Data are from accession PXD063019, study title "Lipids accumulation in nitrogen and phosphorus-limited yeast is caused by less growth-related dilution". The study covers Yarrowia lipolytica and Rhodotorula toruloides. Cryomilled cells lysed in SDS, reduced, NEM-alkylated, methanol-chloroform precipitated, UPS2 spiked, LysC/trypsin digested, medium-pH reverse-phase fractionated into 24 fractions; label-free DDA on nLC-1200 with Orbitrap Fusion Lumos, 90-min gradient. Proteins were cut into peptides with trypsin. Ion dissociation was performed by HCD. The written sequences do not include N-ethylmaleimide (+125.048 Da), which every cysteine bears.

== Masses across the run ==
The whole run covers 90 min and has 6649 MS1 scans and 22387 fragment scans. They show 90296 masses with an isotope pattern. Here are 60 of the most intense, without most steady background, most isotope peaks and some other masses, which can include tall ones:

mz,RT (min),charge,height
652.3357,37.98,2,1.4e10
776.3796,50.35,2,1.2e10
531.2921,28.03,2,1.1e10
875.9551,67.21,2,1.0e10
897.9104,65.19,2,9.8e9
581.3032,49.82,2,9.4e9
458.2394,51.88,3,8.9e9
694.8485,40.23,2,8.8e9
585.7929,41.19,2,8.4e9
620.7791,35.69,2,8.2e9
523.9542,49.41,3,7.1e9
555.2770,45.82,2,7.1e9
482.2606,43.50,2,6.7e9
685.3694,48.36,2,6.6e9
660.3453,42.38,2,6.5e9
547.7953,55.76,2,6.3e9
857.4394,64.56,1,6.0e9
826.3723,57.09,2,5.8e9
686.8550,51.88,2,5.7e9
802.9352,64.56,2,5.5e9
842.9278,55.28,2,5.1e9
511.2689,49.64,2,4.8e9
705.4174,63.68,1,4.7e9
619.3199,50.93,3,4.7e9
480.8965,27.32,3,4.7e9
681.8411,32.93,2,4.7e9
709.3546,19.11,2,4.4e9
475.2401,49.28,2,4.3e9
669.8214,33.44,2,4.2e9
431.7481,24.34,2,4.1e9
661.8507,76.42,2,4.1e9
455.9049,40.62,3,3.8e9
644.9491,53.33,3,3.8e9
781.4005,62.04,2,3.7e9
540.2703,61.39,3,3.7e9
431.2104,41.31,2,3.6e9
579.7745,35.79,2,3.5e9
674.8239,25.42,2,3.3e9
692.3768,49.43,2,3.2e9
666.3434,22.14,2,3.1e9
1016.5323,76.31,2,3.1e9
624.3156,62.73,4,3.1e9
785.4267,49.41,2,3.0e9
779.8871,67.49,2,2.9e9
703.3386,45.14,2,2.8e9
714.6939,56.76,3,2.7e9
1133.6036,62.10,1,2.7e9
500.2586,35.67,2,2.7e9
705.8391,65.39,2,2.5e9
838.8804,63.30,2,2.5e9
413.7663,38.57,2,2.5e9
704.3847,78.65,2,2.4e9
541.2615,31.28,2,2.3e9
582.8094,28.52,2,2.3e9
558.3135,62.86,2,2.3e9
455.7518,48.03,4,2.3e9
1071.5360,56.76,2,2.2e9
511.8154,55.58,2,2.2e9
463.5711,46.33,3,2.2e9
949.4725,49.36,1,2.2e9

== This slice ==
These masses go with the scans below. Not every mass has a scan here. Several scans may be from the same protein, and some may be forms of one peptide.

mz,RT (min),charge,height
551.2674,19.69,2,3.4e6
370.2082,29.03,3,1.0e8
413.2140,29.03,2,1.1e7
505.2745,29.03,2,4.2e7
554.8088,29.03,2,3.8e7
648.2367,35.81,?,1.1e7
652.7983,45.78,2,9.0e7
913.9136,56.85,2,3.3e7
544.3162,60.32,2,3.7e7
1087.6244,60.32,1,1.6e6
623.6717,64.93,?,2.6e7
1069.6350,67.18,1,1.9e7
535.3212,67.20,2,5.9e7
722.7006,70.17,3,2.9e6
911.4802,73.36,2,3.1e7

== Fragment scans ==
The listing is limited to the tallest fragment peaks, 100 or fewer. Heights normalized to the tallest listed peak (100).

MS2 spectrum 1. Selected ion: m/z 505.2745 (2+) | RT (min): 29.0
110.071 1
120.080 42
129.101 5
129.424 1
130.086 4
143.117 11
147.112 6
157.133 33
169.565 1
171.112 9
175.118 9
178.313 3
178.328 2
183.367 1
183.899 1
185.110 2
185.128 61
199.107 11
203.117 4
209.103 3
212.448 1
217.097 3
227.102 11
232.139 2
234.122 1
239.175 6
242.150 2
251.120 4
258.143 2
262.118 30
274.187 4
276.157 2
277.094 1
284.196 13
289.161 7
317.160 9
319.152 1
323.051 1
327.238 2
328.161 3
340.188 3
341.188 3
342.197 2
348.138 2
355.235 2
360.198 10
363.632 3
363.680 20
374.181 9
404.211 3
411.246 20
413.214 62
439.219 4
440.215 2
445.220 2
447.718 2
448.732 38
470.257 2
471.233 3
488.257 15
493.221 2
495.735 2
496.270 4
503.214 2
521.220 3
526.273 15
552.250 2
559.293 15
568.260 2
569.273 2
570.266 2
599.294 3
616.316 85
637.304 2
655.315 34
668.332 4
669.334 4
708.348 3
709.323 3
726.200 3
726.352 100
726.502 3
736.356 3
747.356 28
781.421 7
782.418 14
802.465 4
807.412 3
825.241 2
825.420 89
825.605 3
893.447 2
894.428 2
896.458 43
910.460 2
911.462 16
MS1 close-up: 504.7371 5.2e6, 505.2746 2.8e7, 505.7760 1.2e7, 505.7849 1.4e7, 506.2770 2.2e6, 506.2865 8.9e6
Marked peaks: {"175.118": "y1 +R", "274.187": "y2 +V", "411.246": "y3 +H", "526.273": "y4 +D", "655.315": "y5 +E", "328.161": "y5++", "726.352": "y6 +A", "363.680": "y6++", "825.420": "y7 +V", "413.214": "y7++", "896.458": "y8 +A", "448.732": "y8++", "185.128": "b2 +IA", "284.196": "b3 +V", "355.235": "b4 +A", "736.356": "b7 +EDH", "637.304": "y5-H2O", "319.152": "y5-H2O++", "708.348": "y6-H2O", "709.323": "y6-NH3", "807.412": "y7-H2O", "404.211": "y7-H2O++", "440.215": "y8-NH3++", "157.133": "a2", "327.238": "a4", "496.270": "prec-H2O++", "143.117": "int(AV-CO)", "171.112": "int(AV)", "242.150": "int(AVA)", "110.071": "immonium H"}
Putative IDs:
* IAVAEDHVR (99%)

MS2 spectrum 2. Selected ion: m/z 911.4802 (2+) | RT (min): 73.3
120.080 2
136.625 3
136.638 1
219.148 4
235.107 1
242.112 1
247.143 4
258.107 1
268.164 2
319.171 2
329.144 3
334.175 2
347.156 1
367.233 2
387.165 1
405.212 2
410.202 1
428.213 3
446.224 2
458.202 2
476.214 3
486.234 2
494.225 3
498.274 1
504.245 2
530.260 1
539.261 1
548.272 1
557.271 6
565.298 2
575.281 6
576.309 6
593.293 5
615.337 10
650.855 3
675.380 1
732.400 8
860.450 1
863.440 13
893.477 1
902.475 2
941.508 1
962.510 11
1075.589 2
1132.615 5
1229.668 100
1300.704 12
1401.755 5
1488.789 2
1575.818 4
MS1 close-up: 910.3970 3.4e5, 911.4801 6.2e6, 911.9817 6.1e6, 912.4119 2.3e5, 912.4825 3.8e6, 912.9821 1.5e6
Marked peaks: {"319.171": "y3 +GSR", "576.309": "y6 +GSI", "675.380": "y7 +V", "732.400": "y8 +G", "863.440": "y9 +M", "962.510": "y10 +V", "1075.589": "y11 +L", "1132.615": "y12 +G", "1229.668": "y13 +P", "615.337": "y13++", "1300.704": "y14 +A", "650.855": "y14++", "1401.755": "y15 +T", "1488.789": "y16 +S", "1575.818": "y17 +S", "247.143": "b2 +VF", "334.175": "b3 +S", "593.293": "b6 +STA", "860.450": "b9 +PGL", "504.245": "b5-H2O", "575.281": "b6-H2O", "941.508": "b10-H2O", "219.148": "a2", "565.298": "a6", "902.475": "prec-H2O++", "235.107": "int(FS)", "268.164": "int(PGL)", "347.156": "int(SSTA)", "367.233": "int(PGLV)", "498.274": "int(PGLVM)", "120.080": "immonium F"}
Putative IDs:
* VFSSTAPGLVMGVGSIGSR (99%)

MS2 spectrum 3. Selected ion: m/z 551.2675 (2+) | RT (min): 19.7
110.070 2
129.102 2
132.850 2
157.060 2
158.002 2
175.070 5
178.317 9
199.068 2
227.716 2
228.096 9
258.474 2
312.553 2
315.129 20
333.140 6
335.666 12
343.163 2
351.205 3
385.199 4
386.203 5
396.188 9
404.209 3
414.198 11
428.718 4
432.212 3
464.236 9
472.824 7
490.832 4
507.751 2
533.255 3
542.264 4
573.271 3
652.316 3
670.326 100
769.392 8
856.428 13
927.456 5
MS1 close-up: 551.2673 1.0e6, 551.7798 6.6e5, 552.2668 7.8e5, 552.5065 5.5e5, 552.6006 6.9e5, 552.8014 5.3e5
Marked peaks: {"573.271": "y5", "670.326": "y6 +P", "335.666": "y6++", "769.392": "y7 +V", "385.199": "y7++", "856.428": "y8 +S", "428.718": "y8++", "927.456": "y9 +A", "464.236": "y9++", "507.751": "y10++ +S", "175.070": "b2 +SS", "333.140": "b4 +AS", "432.212": "b5 +V", "652.316": "y6-H2O", "157.060": "b2-H2O", "228.096": "b3-H2O", "315.129": "b4-H2O", "414.198": "b5-H2O", "542.264": "prec-H2O++", "110.070": "immonium H"}
Putative IDs:
* SSASVPSHSSR (99%)

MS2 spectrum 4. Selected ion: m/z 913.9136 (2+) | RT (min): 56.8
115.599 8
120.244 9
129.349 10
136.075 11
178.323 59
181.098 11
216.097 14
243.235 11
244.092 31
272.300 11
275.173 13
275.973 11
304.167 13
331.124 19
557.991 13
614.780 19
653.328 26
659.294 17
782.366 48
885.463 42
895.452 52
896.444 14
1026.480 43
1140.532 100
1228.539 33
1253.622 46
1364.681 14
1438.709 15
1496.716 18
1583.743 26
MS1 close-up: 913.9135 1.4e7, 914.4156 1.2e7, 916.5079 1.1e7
Marked peaks: {"275.173": "y3 +GAK", "653.328": "y6 +SYQ", "782.366": "y7 +E", "895.452": "y8 +L", "1026.480": "y9 +M", "1140.532": "y10 +N", "1253.622": "y11 +L", "1496.716": "y13 +DQ", "1583.743": "y14 +S", "244.092": "b2 +NE", "331.124": "b3 +S", "216.097": "a2", "136.075": "immonium Y"}
Putative IDs:
* NESDQLNMLESYQGAK (99%)

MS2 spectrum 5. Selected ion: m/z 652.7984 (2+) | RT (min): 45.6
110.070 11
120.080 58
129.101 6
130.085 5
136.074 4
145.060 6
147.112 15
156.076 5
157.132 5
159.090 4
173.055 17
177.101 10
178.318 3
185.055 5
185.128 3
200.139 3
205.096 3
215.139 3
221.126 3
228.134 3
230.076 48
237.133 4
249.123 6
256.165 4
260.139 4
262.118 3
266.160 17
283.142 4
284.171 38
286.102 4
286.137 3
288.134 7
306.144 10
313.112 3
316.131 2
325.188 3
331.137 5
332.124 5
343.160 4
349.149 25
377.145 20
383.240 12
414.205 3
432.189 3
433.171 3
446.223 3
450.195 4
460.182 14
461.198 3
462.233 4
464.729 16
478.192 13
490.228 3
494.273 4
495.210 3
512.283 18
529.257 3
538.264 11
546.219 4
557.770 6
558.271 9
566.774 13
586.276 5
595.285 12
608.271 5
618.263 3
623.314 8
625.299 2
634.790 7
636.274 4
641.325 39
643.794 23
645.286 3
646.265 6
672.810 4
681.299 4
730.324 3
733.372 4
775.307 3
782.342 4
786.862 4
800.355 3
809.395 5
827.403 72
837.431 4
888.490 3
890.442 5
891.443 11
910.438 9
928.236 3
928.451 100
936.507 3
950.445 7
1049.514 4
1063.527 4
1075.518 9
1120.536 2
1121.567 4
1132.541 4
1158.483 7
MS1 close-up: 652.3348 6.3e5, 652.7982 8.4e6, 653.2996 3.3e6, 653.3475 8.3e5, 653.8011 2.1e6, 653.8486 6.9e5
Marked peaks: {"147.112": "y1 +K", "284.171": "y2 +H", "383.240": "y3 +V", "512.283": "y4 +E", "641.325": "y5 +E", "827.403": "y6 +W", "414.205": "y6++", "928.451": "y7 +T", "464.729": "y7++", "1075.518": "y8 +F", "538.264": "y8++", "1132.541": "y9 +G", "566.774": "y9++", "595.285": "y10++ +G", "173.055": "b2 +DG", "230.076": "b3 +G", "377.145": "b4 +F", "478.192": "b5 +T", "1158.483": "b10", "129.101": "y1-H2O", "130.085": "y1-NH3", "266.160": "y2-H2O", "494.273": "y4-H2O", "623.314": "y5-H2O", "809.395": "y6-H2O", "910.438": "y7-H2O", "529.257": "y8-H2O++", "557.770": "y9-H2O++", "586.276": "y10-H2O++", "460.182": "b5-H2O", "646.265": "b6-H2O", "775.307": "b7-H2O", "145.060": "a2", "349.149": "a4", "450.195": "a5", "643.794": "prec-H2O++", "177.101": "int(GF-CO)", "205.096": "int(GF)", "221.126": "int(FT-CO)", "237.133": "int(VH)", "249.123": "int(FT)", "260.139": "int(TW-CO)", "262.118": "int(GGF)", "288.134": "int(TW)", "306.144": "int(GFT)", "316.131": "int(WE)", "546.219": "int(TWEE)", "110.070": "immonium H", "120.080": "immonium F", "159.090": "immonium W"}
Putative IDs:
* DGGFTWEEVHK (99%)

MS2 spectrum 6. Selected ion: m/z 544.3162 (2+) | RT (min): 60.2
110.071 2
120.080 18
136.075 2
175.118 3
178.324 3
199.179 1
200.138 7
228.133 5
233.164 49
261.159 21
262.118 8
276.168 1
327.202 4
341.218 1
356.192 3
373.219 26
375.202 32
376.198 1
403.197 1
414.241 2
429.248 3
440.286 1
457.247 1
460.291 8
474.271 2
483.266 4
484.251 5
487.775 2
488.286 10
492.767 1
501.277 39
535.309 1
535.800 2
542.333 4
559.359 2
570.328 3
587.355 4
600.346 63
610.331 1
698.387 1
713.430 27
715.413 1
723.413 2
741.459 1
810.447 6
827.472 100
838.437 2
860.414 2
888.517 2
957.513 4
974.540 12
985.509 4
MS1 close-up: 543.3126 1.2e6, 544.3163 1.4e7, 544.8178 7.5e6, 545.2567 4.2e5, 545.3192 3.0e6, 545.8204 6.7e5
Marked peaks: {"175.118": "y1 +R", "276.168": "y2 +T", "373.219": "y3 +P", "501.277": "y4 +Q", "600.346": "y5 +V", "713.430": "y6 +L", "827.472": "y7 +N", "414.241": "y7++", "974.540": "y8 +F", "487.775": "y8++", "261.159": "b2 +LF", "375.202": "b3 +N", "488.286": "b4 +L", "587.355": "b5 +V", "715.413": "b6 +Q", "356.192": "y3-NH3", "483.266": "y4-H2O", "484.251": "y4-NH3", "810.447": "y7-NH3", "957.513": "y8-NH3", "570.328": "b5-NH3", "698.387": "b6-NH3", "233.164": "a2", "460.291": "a4", "559.359": "a5", "535.309": "prec-H2O++", "535.800": "prec-NH3++", "200.138": "int(NL-CO)", "228.133": "int(NL)", "262.118": "int(FN)", "327.202": "int(NLV)", "341.218": "int(LVQ)", "474.271": "int(FNLV)", "120.080": "immonium F"}
Putative IDs:
* LFNLVQPTR (99%)

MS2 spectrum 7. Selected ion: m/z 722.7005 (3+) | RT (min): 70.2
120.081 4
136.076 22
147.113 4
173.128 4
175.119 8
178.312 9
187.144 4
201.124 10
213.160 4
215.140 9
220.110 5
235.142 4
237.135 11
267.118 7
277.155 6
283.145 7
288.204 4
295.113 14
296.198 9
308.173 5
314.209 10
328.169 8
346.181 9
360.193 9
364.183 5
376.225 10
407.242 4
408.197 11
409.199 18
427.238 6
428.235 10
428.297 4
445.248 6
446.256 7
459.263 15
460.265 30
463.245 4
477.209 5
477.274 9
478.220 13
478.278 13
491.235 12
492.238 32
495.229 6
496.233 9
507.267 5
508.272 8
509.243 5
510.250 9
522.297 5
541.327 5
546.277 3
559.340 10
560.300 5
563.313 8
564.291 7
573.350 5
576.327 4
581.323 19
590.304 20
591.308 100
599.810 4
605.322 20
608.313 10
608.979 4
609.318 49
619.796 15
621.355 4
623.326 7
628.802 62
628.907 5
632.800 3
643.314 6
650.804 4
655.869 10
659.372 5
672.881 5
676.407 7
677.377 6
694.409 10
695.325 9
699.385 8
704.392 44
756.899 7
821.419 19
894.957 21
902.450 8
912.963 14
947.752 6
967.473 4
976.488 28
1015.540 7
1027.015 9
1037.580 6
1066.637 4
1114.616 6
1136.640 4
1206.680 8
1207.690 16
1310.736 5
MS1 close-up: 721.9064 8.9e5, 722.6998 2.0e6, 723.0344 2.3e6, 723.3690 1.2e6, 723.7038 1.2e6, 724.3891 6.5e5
Marked peaks: {"175.119": "y1 +R", "902.450": "y7", "1015.540": "y8 +L", "508.272": "y8++", "1114.616": "y9 +V", "1310.736": "y11 +PV", "655.869": "y11++", "699.385": "y12++ +S", "756.899": "y13++ +D", "821.419": "y14++ +E", "894.957": "y15++ +F", "976.488": "y16++ +Y", "1027.015": "y17++ +T", "215.140": "b2 +IT", "967.473": "y16-H2O++", "360.193": "b3-H2O", "507.267": "b4-H2O", "187.144": "a2", "120.081": "immonium F", "136.076": "immonium Y"}
Putative IDs:
* ITYFEDSPVVLYHDQIAR (99%)

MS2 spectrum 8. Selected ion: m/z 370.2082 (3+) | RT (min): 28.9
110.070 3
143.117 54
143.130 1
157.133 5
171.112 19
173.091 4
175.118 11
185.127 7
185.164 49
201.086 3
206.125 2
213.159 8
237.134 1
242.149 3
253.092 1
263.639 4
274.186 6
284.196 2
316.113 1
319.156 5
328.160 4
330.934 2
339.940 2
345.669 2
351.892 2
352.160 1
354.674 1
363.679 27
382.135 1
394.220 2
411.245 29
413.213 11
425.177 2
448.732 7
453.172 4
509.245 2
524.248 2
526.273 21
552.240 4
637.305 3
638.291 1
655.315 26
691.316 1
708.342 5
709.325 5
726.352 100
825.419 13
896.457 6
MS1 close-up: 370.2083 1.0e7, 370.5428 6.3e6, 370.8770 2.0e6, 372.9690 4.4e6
Against scan 1, this peptide measures about 99.07 Da heavier. The two peak together, so the shorter may have broken off the longer in the ion source. Shared peaks include that scan's y5, y5++, y6, y6++, y7, y7++, y8 and y8++. Shifted by that mass: scan 1's b2 to 284.196 (b3 here).
Marked peaks: {"175.118": "y1 +R", "274.186": "y2 +V", "411.245": "y3 +H", "206.125": "y3++", "526.273": "y4 +D", "263.639": "y4++", "655.315": "y5 +E", "328.160": "y5++", "726.352": "y6 +A", "363.679": "y6++", "825.419": "y7 +V", "413.213": "y7++", "896.457": "y8 +A", "448.732": "y8++", "213.159": "b2 +VI", "284.196": "b3 +A", "394.220": "y3-NH3", "509.245": "y4-NH3", "637.305": "y5-H2O", "638.291": "y5-NH3", "319.156": "y5-H2O++", "708.342": "y6-H2O", "709.325": "y6-NH3", "354.674": "y6-H2O++", "185.164": "a2", "143.117": "int(AV-CO)", "157.133": "int(IA-CO)", "171.112": "int(AV)", "173.091": "int(AE-CO)", "185.127": "int(IA)", "201.086": "int(AE)", "237.134": "int(HV)", "242.149": "int(AVA)", "253.092": "int(DH)", "316.113": "int(AED)", "352.160": "int(DHV)", "382.135": "int(EDH)", "453.172": "int(AEDH)", "110.070": "immonium H"}
Putative IDs:
* VIAVAEDHVR (99%)

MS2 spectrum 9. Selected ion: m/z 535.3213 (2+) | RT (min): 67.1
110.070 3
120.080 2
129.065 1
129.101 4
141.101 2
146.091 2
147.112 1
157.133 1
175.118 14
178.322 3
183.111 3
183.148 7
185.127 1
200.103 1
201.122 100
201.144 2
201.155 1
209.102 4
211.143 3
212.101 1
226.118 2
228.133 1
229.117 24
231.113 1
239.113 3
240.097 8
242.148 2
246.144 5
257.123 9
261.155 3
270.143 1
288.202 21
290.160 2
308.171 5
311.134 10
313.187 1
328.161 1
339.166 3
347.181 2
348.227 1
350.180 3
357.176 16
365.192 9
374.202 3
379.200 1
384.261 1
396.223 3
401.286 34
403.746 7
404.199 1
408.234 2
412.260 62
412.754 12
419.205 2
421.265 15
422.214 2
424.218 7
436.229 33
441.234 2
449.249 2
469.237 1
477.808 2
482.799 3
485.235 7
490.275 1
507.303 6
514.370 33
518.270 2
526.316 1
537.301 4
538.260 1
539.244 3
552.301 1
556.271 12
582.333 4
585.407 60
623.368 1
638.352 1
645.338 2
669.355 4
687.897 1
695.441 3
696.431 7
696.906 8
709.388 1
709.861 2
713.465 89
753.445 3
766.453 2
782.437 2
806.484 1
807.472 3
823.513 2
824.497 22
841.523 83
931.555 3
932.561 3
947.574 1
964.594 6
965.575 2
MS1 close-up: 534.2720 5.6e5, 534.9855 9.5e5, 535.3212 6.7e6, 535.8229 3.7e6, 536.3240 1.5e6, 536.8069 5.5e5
Marked peaks: {"175.118": "y1 +R", "288.202": "y2 +L", "401.286": "y3 +L", "514.370": "y4 +L", "585.407": "y5 +A", "713.465": "y6 +Q", "841.523": "y7 +Q", "421.265": "y7++", "477.808": "y8++ +I", "229.117": "b2 +DI", "357.176": "b3 +Q", "485.235": "b4 +Q", "556.271": "b5 +A", "669.355": "b6 +L", "782.437": "b7 +L", "384.261": "y3-NH3", "824.497": "y7-NH3", "412.754": "y7-NH3++", "339.166": "b3-H2O", "538.260": "b5-H2O", "539.244": "b5-NH3", "201.122": "a2", "526.316": "prec-H2O++", "157.133": "int(AL-CO)", "185.127": "int(AL)", "200.103": "int(QA)", "242.148": "int(IQ)", "257.123": "int(QQ)", "313.187": "int(QAL)", "328.161": "int(QQA)"}
Putative IDs:
* DIQQALLLR (99%)

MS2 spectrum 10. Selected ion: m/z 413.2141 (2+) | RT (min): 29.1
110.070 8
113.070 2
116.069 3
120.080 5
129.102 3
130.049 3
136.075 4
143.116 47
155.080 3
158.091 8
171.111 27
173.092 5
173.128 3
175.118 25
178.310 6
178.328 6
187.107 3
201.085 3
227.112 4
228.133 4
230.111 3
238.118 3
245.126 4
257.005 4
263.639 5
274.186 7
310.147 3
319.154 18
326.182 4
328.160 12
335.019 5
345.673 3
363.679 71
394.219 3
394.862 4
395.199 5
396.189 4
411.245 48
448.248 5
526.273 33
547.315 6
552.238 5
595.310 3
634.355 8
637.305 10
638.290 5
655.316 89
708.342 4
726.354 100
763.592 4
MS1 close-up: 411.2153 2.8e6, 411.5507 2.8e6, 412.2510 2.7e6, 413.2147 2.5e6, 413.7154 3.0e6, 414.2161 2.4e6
Relative to scan 1, this peptide measures about 184.12 Da lighter. The two peak together, so the shorter may have broken off the longer in the ion source. Recurring here: that scan's y1, y2, y3, y4, y5, y5++, y6 and y6++. Moved by the same mass: that scan's b4 to 171.111 (b2 here), b7 to 552.238 (b5 here).
Marked peaks: {"175.118": "y1 +R", "274.186": "y2 +V", "411.245": "y3 +H", "526.273": "y4 +D", "263.639": "y4++", "655.316": "y5 +E", "328.160": "y5++", "726.354": "y6 +A", "363.679": "y6++", "171.111": "b2 +VA", "552.238": "b5 +EDH", "158.091": "y1-NH3", "394.219": "y3-NH3", "637.305": "y5-H2O", "638.290": "y5-NH3", "319.154": "y5-H2O++", "708.342": "y6-H2O", "143.116": "a2", "173.092": "int(AE-CO)", "201.085": "int(AE)", "110.070": "immonium H"}
Putative IDs:
* VAEDHVR (99%)

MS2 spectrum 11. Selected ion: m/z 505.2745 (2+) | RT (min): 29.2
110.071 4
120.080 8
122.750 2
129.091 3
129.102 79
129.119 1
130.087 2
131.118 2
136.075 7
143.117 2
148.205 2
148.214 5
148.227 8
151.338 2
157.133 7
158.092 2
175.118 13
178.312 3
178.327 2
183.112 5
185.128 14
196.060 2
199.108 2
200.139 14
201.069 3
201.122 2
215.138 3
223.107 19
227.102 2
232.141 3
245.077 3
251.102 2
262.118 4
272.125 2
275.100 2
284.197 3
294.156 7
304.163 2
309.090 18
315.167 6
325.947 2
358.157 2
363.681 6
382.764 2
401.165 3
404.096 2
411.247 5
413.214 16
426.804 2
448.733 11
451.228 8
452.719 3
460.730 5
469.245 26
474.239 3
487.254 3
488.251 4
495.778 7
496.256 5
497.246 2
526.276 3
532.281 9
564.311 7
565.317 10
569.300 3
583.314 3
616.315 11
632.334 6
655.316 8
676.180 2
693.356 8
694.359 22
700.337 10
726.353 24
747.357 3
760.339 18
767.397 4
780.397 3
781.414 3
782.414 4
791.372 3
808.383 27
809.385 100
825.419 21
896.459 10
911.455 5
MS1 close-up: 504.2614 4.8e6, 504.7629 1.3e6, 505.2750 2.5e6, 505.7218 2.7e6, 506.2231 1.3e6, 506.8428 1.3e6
Same precursor as scan 1 and at about the same time. Recurring here: scan 1's y4, y5, y6, y6++, y7, y7++, y8 and y8++.
Marked peaks: {"175.118": "y1 +R", "411.247": "y3 +HV", "526.276": "y4 +D", "655.316": "y5 +E", "726.353": "y6 +A", "363.681": "y6++", "825.419": "y7 +V", "413.214": "y7++", "896.459": "y8 +A", "448.733": "y8++", "185.128": "b2 +IA", "284.197": "b3 +V", "158.092": "y1-NH3", "157.133": "a2", "110.071": "immonium H"}
Putative IDs:
* IAVAEDHVR (99%)

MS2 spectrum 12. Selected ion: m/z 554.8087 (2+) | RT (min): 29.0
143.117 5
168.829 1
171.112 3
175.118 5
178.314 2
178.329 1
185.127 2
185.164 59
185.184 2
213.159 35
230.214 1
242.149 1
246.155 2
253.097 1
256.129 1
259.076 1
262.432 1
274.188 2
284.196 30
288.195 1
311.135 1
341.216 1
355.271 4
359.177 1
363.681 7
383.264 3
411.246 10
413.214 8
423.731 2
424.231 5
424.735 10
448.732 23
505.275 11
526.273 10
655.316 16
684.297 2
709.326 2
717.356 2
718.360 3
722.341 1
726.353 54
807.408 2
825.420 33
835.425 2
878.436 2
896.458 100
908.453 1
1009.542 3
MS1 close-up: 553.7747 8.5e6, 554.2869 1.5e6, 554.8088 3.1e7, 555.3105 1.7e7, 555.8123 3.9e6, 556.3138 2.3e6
Same neutral mass as scan 8, in a different charge state and at about the same time. The peaks in common include scan 8's y4, y5, y6, y6++, y7, y7++, y8 and y8++.
Marked peaks: {"175.118": "y1 +R", "274.188": "y2 +V", "411.246": "y3 +H", "526.273": "y4 +D", "655.316": "y5 +E", "726.353": "y6 +A", "363.681": "y6++", "825.420": "y7 +V", "413.214": "y7++", "896.458": "y8 +A", "448.732": "y8++", "1009.542": "y9 +I", "505.275": "y9++", "213.159": "b2 +VI", "284.196": "b3 +A", "383.264": "b4 +V", "835.425": "b8", "709.326": "y6-NH3", "807.408": "y7-H2O", "185.164": "a2", "355.271": "a4", "143.117": "int(AV-CO)", "171.112": "int(AV)", "185.127": "int(IA)", "242.149": "int(AVA)"}
Putative IDs:
* VIAVAEDHVR (99%)

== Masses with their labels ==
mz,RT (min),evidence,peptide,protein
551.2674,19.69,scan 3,SSASVPSHSSR,Pantoate--beta-alanine ligase (A0A0K3CNT1)
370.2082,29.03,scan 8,VIAVAEDHVR,Pantoate--beta-alanine ligase (A0A0K3CNT1)
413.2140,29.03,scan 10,VAEDHVR,Pantoate--beta-alanine ligase (A0A0K3CNT1)
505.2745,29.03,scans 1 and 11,IAVAEDHVR,Pantoate--beta-alanine ligase (A0A0K3CNT1)
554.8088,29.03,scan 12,VIAVAEDHVR,Pantoate--beta-alanine ligase (A0A0K3CNT1)
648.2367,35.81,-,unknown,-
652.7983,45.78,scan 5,DGGFTWEEVHK,Putative signal sequence binding protein (A0A0K3CK94)
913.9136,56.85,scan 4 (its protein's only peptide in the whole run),NESDQLNMLESYQGAK,BY PROTMAP: gi|472586939|gb|EMS24438.1| acetylserotonin o-methyltransferase-like protein [Rhodosporidium toruloides NP11] gi|647394881|emb|CDR36115.1| RHTO0S01e14532g1_1 [Rhodosporidium toruloides] (A0A0K3CB33) (rests on one peptide)
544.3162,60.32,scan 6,LFNLVQPTR,Pantoate--beta-alanine ligase (A0A0K3CNT1)
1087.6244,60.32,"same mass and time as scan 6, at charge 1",LFNLVQPTR,Pantoate--beta-alanine ligase (A0A0K3CNT1)
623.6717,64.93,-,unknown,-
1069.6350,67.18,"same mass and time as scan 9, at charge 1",DIQQALLLR,Pantoate--beta-alanine ligase (A0A0K3CNT1)
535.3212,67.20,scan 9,DIQQALLLR,Pantoate--beta-alanine ligase (A0A0K3CNT1)
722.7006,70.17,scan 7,ITYFEDSPVVLYHDQIAR,Putative signal sequence binding protein (A0A0K3CK94)
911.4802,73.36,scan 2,VFSSTAPGLVMGVGSIGSR,Putative signal sequence binding protein (A0A0K3CK94)

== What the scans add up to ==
- Scans 1, 3, 6, 8, 9, 10, 11 and 12: 6 peptides of Pantoate--beta-alanine ligase (FGENESH: predicted gene_13.33, A0A0K3CNT1). These scans cover residues 92-102, 160-168, 175-183 and 259-268 of its 335 residues.
- Scans 2, 5 and 7: 3 peptides of Putative signal sequence binding protein (FGENESH: predicted gene_9.52, A0A0K3CK94). These scans cover residues 52-69, 474-492 and 1166-1176 of its 1506 residues.